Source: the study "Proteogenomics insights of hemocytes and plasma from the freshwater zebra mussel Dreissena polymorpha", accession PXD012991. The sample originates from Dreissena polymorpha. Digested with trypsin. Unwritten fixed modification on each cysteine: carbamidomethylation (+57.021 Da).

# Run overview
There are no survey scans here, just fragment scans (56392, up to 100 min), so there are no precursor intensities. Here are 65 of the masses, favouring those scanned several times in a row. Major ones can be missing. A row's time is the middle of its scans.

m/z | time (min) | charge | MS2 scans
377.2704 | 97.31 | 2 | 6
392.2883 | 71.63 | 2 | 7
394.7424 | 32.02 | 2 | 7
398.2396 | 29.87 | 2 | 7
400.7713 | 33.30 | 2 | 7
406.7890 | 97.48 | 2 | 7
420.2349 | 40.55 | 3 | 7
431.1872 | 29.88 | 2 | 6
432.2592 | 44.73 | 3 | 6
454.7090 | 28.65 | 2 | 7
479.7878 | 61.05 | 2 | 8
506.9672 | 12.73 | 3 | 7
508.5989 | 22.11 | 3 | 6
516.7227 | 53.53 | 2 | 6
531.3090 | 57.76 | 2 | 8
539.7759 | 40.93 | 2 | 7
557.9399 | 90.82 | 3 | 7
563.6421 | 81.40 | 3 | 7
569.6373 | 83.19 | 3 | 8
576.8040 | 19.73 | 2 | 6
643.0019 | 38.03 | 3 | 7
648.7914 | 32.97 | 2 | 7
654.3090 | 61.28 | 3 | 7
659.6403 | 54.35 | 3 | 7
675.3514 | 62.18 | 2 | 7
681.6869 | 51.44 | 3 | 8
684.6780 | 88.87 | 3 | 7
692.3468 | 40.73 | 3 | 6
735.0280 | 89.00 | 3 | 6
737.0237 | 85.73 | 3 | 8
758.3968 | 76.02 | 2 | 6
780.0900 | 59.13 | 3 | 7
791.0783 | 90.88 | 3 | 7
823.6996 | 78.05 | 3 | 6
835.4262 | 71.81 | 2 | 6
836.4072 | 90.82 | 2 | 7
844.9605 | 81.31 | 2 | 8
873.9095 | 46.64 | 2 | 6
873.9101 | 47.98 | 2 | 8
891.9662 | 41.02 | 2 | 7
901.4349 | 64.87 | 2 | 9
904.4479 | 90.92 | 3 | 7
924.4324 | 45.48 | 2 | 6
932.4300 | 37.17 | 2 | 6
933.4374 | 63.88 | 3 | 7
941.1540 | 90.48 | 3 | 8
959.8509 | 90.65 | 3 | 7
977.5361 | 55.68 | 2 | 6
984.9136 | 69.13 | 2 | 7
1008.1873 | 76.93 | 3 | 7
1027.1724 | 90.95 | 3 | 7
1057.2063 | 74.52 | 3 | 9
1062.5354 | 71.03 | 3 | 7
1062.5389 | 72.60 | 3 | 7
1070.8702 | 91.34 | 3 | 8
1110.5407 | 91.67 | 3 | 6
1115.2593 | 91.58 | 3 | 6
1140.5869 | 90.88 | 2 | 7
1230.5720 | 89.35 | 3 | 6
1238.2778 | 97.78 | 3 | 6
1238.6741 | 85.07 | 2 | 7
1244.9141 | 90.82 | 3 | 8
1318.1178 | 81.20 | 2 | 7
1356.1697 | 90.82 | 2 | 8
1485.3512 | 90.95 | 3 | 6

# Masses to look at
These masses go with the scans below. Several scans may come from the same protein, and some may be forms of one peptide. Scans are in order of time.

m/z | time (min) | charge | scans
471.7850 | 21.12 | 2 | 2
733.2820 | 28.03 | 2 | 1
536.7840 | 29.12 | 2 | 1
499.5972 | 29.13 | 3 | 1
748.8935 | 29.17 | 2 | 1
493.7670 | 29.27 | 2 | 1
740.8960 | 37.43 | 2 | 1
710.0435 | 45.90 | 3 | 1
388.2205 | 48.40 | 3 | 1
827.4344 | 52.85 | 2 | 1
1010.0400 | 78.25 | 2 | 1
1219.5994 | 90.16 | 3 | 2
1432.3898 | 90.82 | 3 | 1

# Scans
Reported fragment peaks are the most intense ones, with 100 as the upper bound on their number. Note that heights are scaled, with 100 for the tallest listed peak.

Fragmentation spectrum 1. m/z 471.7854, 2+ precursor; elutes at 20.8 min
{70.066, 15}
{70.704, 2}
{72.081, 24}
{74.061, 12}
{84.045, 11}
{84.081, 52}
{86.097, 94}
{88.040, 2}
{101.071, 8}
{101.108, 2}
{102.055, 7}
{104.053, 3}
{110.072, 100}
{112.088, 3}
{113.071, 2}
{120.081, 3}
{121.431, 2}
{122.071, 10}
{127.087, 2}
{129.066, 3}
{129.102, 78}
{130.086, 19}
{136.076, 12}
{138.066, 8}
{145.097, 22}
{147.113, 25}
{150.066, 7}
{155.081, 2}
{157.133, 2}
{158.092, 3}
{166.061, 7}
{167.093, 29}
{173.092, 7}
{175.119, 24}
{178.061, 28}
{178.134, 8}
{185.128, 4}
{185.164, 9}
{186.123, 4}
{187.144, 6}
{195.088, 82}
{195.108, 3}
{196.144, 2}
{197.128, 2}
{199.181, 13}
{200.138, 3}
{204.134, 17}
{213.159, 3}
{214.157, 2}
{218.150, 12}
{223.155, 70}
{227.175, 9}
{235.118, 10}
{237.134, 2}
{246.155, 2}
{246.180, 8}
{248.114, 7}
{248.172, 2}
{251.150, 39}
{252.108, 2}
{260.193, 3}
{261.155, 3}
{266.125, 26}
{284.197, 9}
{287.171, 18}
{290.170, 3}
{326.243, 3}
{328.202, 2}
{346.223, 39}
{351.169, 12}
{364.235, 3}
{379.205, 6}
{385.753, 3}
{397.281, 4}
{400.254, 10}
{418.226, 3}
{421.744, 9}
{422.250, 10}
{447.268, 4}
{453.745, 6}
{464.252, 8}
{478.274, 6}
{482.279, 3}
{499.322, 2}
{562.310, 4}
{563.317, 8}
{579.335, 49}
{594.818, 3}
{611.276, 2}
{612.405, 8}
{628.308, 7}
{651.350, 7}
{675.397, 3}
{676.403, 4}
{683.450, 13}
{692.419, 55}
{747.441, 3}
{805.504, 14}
Likeliest peptide: HILPHVAR [99%]
Labelled peaks:
110.072,H immonium
86.097,L/I immonium
223.155,a2
692.419,y6
579.335,y5
346.223,b3-18
251.150,b2
72.081,V immonium
175.119,y1
70.066,P immonium
805.504,y7
199.181,internal IL-28
235.118,internal PH
227.175,internal IL
447.268,internal LPHV
562.310,y5-17
675.397,y6-17
364.235,b3
482.279,y4
158.092,y1-17
290.170,y5(2+)
112.088,R-17 immonium
246.155,y2
237.134,internal HV
Another precursor seems to contribute: GHAIVLM(ox)GK (2+), giving y1 147.113, b2 195.088, y2 204.134, b3 266.125, y3 351.169, y4 464.252, b5 478.274, y5 563.317, y6 676.403, y7 747.441

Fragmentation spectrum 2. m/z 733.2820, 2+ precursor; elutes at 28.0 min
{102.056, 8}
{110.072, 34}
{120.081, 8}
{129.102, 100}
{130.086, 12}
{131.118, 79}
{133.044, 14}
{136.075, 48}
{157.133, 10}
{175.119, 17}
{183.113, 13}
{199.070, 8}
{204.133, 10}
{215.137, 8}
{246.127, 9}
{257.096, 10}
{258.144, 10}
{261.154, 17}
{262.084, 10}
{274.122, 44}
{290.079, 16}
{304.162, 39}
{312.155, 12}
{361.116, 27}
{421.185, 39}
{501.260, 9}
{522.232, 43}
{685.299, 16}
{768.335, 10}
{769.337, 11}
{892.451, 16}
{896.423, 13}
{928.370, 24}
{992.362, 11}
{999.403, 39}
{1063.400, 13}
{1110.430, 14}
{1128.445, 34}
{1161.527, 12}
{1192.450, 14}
Likeliest peptide: LCEACM(ox)YTCGGK [99%]
Labelled peaks:
129.102,y1-18
136.075,Y immonium
274.122,b2
522.232,y5
999.403,y9-64
421.185,y4
1128.445,y10-64
361.116,internal CEA
928.370,y8-64
261.154,y3
685.299,y6
1192.450,y10
133.044,C(cam) immonium
1063.400,y9
130.086,y1-17
992.362,y8
768.335,y7-64
204.133,y2
246.127,a2
102.056,E immonium

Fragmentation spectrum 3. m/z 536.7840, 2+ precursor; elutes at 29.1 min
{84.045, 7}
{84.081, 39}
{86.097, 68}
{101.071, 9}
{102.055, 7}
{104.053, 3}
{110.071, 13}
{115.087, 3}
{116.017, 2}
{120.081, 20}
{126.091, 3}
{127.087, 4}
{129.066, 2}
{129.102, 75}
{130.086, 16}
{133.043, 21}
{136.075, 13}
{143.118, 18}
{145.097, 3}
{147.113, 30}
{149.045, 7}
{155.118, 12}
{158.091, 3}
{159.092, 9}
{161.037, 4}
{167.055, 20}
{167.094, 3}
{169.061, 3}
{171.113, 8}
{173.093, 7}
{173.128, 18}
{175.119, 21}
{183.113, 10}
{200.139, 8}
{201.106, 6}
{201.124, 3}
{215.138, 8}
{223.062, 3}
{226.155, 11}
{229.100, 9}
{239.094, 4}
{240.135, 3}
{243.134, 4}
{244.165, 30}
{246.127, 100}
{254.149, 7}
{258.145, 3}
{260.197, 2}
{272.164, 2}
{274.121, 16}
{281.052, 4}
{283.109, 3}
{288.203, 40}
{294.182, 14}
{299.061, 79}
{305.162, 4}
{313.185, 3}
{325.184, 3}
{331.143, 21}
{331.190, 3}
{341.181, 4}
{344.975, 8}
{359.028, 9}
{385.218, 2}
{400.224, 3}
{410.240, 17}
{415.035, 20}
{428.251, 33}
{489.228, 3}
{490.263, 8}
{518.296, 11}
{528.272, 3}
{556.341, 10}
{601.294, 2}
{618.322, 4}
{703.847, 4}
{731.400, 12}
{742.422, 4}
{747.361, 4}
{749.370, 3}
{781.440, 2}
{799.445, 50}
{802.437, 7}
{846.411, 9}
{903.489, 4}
Likeliest peptide: CLGWKPSPK [99%]
Labelled peaks:
246.127,a2
129.102,y1-18
86.097,L/I immonium
799.445,y7
84.081,K-17 immonium
428.251,y4
147.113,y1
244.165,y2
133.043,a1
331.143,b3
410.240,y4-18
274.121,b2
130.086,y1-17
226.155,y2-18
556.341,y5
159.092,W immonium
742.422,y6
400.224,y7(2+)
313.185,y3-18
528.272,parent-17(2+)
781.440,y7-18
Another precursor seems to contribute: GLTALQSQQK (2+), giving b2 171.113, y4 490.263, y5 618.322, y6 731.400, y7 802.437, y8 903.489

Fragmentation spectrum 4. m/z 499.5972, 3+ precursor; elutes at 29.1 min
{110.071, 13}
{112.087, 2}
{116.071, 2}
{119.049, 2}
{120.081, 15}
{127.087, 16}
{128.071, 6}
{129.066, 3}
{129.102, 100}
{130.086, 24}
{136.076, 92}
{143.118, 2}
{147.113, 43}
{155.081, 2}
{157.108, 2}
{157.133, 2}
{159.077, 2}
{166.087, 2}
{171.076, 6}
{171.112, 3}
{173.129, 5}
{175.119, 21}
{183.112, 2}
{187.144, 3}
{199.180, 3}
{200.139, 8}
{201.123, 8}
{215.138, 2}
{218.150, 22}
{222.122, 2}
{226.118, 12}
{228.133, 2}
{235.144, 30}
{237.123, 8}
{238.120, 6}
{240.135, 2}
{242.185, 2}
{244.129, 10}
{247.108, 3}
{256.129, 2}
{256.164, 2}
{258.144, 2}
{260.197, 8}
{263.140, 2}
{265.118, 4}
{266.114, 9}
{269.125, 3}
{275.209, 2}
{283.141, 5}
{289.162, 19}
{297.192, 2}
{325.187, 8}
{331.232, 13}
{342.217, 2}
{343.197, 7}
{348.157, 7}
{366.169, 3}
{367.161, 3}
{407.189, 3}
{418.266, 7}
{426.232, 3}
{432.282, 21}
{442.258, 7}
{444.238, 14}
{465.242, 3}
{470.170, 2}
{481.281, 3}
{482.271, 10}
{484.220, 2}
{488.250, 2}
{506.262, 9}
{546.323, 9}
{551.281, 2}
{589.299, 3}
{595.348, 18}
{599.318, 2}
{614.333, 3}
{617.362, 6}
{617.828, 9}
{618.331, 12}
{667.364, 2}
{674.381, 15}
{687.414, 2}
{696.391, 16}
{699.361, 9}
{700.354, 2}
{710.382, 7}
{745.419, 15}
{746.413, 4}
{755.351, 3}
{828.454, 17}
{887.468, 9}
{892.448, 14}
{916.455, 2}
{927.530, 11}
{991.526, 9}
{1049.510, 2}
Likeliest peptide: VYDKVM(ox)AGAGASAIK [99%]
Labelled peaks:
129.102,y1-18
136.076,Y immonium
147.113,y1
235.144,a2
130.086,y1-17
828.454,y10-64
745.419,y9
674.381,y8
892.448,y10
331.232,y3
618.331,y13(2+) 13C
927.530,y11-64
887.468,b9-64
546.323,y6
506.262,b4
991.526,y11
617.828,y13(2+)
699.361,y14(2+)
201.123,y4-17(2+)
260.197,y2
418.266,y4
343.197,internal DKV
617.362,y7
263.140,b2
488.250,b4-18
667.364,y14-64(2+)
242.185,y2-18

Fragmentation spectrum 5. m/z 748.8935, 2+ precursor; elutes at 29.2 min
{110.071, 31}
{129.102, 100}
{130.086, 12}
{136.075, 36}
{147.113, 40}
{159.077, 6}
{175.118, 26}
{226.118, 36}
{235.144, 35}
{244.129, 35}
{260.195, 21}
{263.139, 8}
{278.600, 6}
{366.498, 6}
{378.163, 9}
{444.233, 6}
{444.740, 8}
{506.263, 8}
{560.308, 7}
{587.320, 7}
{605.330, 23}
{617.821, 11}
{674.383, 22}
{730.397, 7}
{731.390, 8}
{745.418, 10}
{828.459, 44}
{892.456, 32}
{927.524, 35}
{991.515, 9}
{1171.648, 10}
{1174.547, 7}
The same neutral mass as scan 4, in a different charge state and at about the same time. Shared peaks include scan 4's b4, y1, y2, y8, y9, y10, y11 and y13(2+).
Likeliest peptide: VYDKVM(ox)AGAGASAIK [99%]
Labelled peaks:
129.102,y1-18
828.459,y10-64
147.113,y1
136.075,Y immonium
244.129,internal DK
235.144,a2
927.524,y11-64
892.456,y10
605.330,b5
674.383,y8
260.195,y2
130.086,y1-17
617.821,y13(2+)
745.418,y9
991.515,y11
378.163,b3
506.263,b4
263.139,b2
587.320,b5-18
560.308,y12(2+)
159.077,internal AS

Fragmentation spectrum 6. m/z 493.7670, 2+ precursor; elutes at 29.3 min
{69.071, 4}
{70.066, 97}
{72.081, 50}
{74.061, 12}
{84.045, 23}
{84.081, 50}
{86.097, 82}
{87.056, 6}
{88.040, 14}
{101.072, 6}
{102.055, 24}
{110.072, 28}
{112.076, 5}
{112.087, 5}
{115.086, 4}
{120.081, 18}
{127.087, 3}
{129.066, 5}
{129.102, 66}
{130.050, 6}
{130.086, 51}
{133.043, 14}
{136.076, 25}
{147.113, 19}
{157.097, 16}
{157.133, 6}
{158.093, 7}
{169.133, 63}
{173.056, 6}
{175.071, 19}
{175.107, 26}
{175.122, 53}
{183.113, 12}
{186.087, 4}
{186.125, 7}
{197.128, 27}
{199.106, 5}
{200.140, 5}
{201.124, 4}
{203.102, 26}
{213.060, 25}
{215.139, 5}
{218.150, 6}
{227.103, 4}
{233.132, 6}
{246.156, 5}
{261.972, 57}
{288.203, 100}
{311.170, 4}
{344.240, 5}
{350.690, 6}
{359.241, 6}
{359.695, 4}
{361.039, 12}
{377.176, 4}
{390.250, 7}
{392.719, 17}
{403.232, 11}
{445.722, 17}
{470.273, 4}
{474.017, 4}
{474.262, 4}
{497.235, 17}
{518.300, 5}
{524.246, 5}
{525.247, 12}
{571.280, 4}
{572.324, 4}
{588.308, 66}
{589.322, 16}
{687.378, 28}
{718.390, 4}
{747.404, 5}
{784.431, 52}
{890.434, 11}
Likeliest peptide: TTPVNADIR [99%]
Labelled peaks:
288.203,y2
70.066,P immonium
86.097,L/I immonium
588.308,y5
169.133,internal PV-28
784.431,y7
72.081,V immonium
687.378,y6
197.128,internal PV
175.107,a2
203.102,b2
392.719,y7(2+)
497.235,internal PVNAD
88.040,D immonium
74.061,a1
403.232,y3
158.093,y1-17
87.056,N immonium
112.087,R-17 immonium
199.106,internal TP
186.087,internal NA
311.170,internal PVN
474.262,y4
571.280,y5-17

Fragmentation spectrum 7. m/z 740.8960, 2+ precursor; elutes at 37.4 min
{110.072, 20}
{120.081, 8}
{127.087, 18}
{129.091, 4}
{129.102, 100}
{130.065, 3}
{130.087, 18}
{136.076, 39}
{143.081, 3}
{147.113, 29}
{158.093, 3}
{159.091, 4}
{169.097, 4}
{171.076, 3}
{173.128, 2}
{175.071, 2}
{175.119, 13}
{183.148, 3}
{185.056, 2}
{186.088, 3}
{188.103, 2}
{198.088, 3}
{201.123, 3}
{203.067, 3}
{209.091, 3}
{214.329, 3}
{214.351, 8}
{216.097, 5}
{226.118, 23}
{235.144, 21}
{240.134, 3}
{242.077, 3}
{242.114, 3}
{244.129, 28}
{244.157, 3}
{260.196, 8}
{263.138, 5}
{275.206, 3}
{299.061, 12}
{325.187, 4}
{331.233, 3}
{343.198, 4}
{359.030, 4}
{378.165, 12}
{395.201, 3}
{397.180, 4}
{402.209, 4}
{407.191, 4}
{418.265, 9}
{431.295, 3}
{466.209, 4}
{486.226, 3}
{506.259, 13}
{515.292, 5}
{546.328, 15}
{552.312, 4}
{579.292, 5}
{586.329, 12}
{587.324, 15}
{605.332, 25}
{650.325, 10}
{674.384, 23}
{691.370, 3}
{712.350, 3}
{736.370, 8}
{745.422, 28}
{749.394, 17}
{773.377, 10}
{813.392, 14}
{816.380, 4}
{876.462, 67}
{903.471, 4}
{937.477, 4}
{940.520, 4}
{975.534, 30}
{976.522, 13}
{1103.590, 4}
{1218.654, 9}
Compared with scan 4, this peptide measures about 15.99 Da lighter. The peaks in common include that scan's b4, y1, y2, y3, y4, y6, y8 and y9. Moved by the same mass, divided by the ion's charge: that scan's y10 to 876.462, y11 to 975.534, y14(2+) to 691.370.
Likeliest peptide: VYDKVMAGAGASAIK [99%]
Labelled peaks:
129.102,y1-18
876.462,y10
136.076,Y immonium
975.534,y11
147.113,y1
244.129,internal DK
745.422,y9
605.332,b5
674.384,y8
235.144,a2
130.087,y1-17
587.324,b5-18
546.328,y6
506.259,b4
378.165,b3
1218.654,y13
418.265,y4
260.196,y2
736.370,b6
263.138,b2
216.097,internal GAS
343.198,internal DKV
552.312,y12(2+)
407.191,internal YDK
186.088,internal GAG
691.370,y14(2+)
198.088,internal GAS-18
331.233,y3
395.201,b7-18(2+)

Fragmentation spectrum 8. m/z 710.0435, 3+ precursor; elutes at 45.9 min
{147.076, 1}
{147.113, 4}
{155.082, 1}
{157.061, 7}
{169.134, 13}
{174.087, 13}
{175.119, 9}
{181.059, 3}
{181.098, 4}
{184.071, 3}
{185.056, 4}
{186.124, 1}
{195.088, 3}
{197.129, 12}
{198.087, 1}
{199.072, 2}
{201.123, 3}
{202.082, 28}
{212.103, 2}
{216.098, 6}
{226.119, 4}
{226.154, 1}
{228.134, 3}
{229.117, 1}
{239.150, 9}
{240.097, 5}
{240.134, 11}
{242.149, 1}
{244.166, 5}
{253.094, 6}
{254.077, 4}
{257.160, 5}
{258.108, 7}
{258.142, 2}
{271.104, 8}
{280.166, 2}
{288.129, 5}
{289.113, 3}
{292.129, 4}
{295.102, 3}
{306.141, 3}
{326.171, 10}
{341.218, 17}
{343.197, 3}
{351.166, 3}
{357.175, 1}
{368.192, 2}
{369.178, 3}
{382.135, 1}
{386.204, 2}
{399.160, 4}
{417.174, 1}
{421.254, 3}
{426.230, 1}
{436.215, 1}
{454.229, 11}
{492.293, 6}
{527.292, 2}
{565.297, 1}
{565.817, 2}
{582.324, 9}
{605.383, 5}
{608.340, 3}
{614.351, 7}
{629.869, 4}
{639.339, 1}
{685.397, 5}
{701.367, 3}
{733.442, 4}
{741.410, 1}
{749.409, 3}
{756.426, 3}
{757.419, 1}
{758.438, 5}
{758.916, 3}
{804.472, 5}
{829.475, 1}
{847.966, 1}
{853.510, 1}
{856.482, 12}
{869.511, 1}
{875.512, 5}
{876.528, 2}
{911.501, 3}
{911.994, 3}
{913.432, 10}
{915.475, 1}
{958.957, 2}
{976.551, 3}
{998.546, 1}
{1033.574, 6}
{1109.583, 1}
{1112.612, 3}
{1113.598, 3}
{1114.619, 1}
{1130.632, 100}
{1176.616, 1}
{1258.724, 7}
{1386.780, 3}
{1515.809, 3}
Likeliest peptide: NSSQPVEQKPGTAAQLAFVR [99%]
Labelled peaks:
1130.632,y11
202.082,b2
169.134,internal PV-28
174.087,a2
197.129,internal PV
856.482,y16(2+)
454.229,internal QPVE
326.171,internal PVE
582.324,internal PVEQK
175.119,y1
271.104,b3-18
258.108,internal EQ
1258.724,y12
1033.574,y10
492.293,y4
216.098,internal SQ
605.383,y5
875.512,y8
804.472,y7
240.097,internal EQ-18
257.160,y2-17
629.869,y12(2+)
185.056,b2-17
733.442,y6
399.160,b4-18
226.119,internal QP
911.994,y17-17(2+)
1386.780,y13
749.409,y14-18(2+)
976.551,y9
421.254,y3
1113.598,y11-17
201.123,internal VE-28
289.113,b3
184.071,b2-18
1112.612,y11-18
911.501,y17-18(2+)
1515.809,y14
565.817,y11(2+)
368.192,internal EQK-18
386.204,internal EQK
998.546,y19-18(2+)
847.966,y16-17(2+)
198.087,internal SQ-18
229.117,internal VE
357.175,internal VEQ
226.154,internal KP
242.149,internal QL
155.082,internal PG
417.174,b4

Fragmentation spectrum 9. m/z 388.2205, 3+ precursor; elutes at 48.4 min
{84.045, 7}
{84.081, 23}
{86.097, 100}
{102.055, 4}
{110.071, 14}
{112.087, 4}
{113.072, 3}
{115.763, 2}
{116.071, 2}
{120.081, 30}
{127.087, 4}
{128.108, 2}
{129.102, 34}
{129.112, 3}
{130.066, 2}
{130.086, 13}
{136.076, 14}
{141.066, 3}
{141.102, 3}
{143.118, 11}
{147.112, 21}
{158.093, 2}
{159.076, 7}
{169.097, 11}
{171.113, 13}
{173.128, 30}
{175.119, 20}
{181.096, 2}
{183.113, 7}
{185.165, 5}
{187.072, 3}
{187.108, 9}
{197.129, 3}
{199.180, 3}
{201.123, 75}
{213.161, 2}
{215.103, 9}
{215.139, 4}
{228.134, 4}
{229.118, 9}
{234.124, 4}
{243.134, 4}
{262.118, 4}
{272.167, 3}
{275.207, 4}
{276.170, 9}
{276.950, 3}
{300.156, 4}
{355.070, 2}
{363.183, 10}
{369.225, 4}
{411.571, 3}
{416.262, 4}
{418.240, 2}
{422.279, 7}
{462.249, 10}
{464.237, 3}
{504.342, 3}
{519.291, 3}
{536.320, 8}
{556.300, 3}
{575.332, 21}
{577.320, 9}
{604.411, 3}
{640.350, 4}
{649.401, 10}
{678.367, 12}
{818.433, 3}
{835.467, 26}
Likeliest peptide: VDLGEINFKK [99%]
Labelled peaks:
86.097,L/I immonium
129.102,y1-18
120.081,F immonium
835.467,y7
84.081,K-17 immonium
147.112,y1
130.086,y1-17
649.401,y5
187.108,a2
215.103,b2
536.320,y4
84.045,E-18 immonium
422.279,y3
275.207,y2
300.156,internal LGE
102.055,E immonium
818.433,y7-17
519.291,y4-17
418.240,y7(2+)

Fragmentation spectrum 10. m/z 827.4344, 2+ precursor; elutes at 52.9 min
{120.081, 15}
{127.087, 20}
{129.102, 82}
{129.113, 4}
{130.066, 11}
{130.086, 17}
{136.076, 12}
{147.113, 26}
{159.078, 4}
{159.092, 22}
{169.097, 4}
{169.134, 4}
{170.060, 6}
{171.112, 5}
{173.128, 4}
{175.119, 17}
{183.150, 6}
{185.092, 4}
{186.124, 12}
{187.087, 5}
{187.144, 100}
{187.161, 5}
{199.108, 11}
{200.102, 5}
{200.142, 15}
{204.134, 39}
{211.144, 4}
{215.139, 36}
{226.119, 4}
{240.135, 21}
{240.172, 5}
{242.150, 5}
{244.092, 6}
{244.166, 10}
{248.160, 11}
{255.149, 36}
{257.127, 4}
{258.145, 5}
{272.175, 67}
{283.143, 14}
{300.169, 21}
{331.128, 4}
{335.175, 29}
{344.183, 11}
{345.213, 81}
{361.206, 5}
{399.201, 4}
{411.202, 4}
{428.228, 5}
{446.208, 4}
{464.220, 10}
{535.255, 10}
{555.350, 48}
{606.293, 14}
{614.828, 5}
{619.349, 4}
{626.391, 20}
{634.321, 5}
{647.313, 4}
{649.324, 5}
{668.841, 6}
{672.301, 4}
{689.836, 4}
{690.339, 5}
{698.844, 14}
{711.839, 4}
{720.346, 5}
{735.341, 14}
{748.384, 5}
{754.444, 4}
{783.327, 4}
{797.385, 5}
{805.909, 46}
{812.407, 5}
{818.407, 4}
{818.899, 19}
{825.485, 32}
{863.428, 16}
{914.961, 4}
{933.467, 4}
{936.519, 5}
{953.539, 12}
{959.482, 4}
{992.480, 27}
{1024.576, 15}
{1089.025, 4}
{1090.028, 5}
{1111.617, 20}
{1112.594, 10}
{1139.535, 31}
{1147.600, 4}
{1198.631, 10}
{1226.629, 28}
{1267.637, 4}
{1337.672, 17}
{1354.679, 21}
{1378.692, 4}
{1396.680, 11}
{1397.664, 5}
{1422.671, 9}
Likeliest peptide: WLQDSAQAQAPLPTK [99%]
Labelled peaks:
129.102,y1-18
345.213,y3
272.175,a2
555.350,y5
825.485,y8
1226.629,y12
147.113,y1
159.092,W immonium
1354.679,y13
300.169,b2
626.391,y6
1111.617,y11
130.086,y1-17
1337.672,y13-17
1024.576,y10
953.539,y9
248.160,y2
668.841,y13-18(2+)
428.228,b3
936.519,y9-17
754.444,y7
399.201,internal AQAQ
411.202,b3-17

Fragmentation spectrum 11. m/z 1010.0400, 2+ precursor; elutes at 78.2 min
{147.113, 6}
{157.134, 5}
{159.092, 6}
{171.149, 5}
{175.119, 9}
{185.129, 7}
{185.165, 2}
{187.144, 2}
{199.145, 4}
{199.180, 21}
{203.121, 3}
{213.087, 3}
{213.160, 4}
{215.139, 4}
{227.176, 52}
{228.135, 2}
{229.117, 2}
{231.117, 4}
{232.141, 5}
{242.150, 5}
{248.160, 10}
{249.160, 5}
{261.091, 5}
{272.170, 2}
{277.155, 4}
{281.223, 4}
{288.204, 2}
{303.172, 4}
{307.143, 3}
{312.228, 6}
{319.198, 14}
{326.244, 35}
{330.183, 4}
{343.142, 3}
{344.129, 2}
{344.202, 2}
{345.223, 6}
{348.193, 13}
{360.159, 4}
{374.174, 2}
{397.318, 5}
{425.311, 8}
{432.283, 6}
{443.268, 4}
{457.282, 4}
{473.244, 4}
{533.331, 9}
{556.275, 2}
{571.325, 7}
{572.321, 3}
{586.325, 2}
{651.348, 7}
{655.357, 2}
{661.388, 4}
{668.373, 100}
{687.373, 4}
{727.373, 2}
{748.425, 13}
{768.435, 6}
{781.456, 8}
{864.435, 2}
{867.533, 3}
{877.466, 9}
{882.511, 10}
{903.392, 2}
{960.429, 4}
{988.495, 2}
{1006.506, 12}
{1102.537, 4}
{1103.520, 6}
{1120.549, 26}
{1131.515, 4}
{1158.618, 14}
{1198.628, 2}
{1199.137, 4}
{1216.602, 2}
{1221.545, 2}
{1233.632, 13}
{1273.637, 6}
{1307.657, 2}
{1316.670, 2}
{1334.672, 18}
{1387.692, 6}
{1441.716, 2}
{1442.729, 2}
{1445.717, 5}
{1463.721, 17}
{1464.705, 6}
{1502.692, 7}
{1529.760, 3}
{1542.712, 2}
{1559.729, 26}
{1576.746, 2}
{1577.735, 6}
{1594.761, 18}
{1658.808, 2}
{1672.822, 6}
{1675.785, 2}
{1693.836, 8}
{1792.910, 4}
Likeliest peptide: ILVVMETLNEESQTLATK [99%]
Labelled peaks:
227.176,b2
326.244,b3
1120.549,y10
199.180,a2
1334.672,y12
1594.761,y14
1463.721,y13
319.198,y3
1233.632,y11
748.425,y7
1006.506,y9
248.160,y2
533.331,y5
877.466,y8
1693.836,y15
425.311,b4
432.283,y4
1577.735,y14-17
312.228,internal LVV
147.113,y1
768.435,b7-18
1103.520,y10-17
397.318,a4
171.149,internal VV-28
261.091,internal ME
1445.717,y13-18
213.160,internal LV
1102.537,y10-18
360.159,internal VME
231.117,internal VM
215.139,internal TL
330.183,internal VVM
443.268,internal LVVM
1792.910,y16
199.145,internal VV
661.388,y6
203.121,internal VM-28
228.135,internal LN
1316.670,y12-18
1216.602,y11-17
988.495,y9-18
185.165,internal LV-28
187.144,internal TL-28
1576.746,y14-18
Another precursor seems to contribute: ALYLGDNDFETLPPEIGR (2+), giving y1 175.119, b2 185.129, y2 232.141, y3 345.223, b3 348.193, y6 668.373, y7 781.456, y8 882.511, y10 1158.618, y11 1273.637, y12 1387.692, y14 1559.729, y15 1672.822, b15 1675.785

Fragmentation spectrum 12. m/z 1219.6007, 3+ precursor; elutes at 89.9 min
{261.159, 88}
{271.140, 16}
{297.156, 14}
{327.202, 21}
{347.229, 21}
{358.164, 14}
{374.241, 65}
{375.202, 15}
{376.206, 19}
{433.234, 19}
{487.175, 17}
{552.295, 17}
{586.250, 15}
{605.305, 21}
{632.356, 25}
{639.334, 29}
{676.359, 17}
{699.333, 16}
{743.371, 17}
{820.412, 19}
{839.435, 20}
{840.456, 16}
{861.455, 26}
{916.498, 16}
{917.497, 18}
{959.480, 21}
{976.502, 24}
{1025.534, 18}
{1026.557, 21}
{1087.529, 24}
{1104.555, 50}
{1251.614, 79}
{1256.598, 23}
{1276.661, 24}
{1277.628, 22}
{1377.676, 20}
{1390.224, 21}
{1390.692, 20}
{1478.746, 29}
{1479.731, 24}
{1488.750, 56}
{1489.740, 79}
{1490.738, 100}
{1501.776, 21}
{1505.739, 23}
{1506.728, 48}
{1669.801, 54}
Likeliest peptide: LFIVQDQDPQALSMSFDELNLFQDTQGDLVTK picked at isotope +1 [75%]; LFIVQDQDPQ(deam)ALSMSFDELNLFQDTQGDLVTK [5%]
Labelled peaks (first sequence):
261.159,b2
1251.614,y11
374.241,b3
1104.555,y10
1478.746,y13
861.455,y8
632.356,y6
976.502,y9
1087.529,y10-17
347.229,y3
959.480,b8
487.175,internal QDQD
375.202,internal NLF
297.156,internal PQA

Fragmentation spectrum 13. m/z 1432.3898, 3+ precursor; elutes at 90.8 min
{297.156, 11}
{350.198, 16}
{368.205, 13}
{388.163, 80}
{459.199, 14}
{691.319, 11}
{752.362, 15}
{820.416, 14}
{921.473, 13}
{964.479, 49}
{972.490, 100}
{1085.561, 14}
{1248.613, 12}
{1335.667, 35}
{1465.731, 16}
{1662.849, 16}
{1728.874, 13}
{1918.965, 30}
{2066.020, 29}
Likeliest peptide: NCLAPVLACTNLFNTNNLVVTADDTLISYLPLAHSYER picked at isotope +2 [50%]
Labelled peaks:
972.490,y8
388.163,b3
1335.667,y11
1662.849,y14
1085.561,y9
459.199,b4
1248.613,y10
691.319,y5

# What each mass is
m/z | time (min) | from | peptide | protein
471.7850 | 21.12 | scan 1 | HILPHVAR | Surfeit locus protein 4 (A0A9D4DCS6)
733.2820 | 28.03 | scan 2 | LCEACM(ox)YTCGGK | long-chain-fatty-acid--CoA ligase (A0A9D4CYI0)
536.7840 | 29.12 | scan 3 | CLGWKPSPK | long-chain-fatty-acid--CoA ligase (A0A9D4CYI0)
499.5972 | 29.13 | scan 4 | VYDKVM(ox)AGAGASAIK | long-chain-fatty-acid--CoA ligase (A0A9D4CYI0)
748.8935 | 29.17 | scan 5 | VYDKVM(ox)AGAGASAIK | long-chain-fatty-acid--CoA ligase (A0A9D4CYI0)
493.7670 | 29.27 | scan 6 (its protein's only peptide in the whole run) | TTPVNADIR | TBC1 domain family member 15 (A0A9D4CYG3) (rests on one peptide)
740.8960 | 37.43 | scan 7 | VYDKVMAGAGASAIK | long-chain-fatty-acid--CoA ligase (A0A9D4CYI0)
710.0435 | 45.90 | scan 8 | NSSQPVEQKPGTAAQLAFVR | Fibronectin type-III domain-containing protein (A0A9D4MSK6)
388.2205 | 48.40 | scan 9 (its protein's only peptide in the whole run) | VDLGEINFKK | Mesencephalic astrocyte-derived neurotrophic factor homolog (A0A9D4MNK8) (rests on one peptide)
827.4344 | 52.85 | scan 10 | WLQDSAQAQAPLPTK | Fibronectin type-III domain-containing protein (A0A9D4MSK6)
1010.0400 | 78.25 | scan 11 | ILVVMETLNEESQTLATK | long-chain-fatty-acid--CoA ligase (A0A9D4CYI0)
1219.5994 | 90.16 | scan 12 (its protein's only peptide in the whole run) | LFIVQDQDPQALSMSFDELNLFQDTQGDLVTK picked at isotope +1 (uncertain) | TBC1 domain family member 15 (A0A9D4CYG3) (rests on one peptide)
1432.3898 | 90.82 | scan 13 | NCLAPVLACTNLFNTNNLVVTADDTLISYLPLAHSYER picked at isotope +2 (uncertain) | long-chain-fatty-acid--CoA ligase (A0A9D4CYI0), if the peptide is right

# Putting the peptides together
- Scans 2, 3, 4, 5, 7 and 11: 4 peptides of long-chain-fatty-acid--CoA ligase (DPMN_041282, A0A9D4CYI0). These scans cover residues 99-107, 213-230, 320-331 and 364-378 of its 394 residues. Scan 13 may belong here too.
- Scans 6 and 12: 2 peptides of TBC1 domain family member 15 (DPMN_040920, A0A9D4CYG3). These scans cover residues 157-188 and 595-603 of its 670 residues.
- Scans 8 and 10: 2 peptides of Fibronectin type-III domain-containing protein (DPMN_005633, A0A9D4MSK6). These scans cover residues 728-747 and 796-810 of its 841 residues.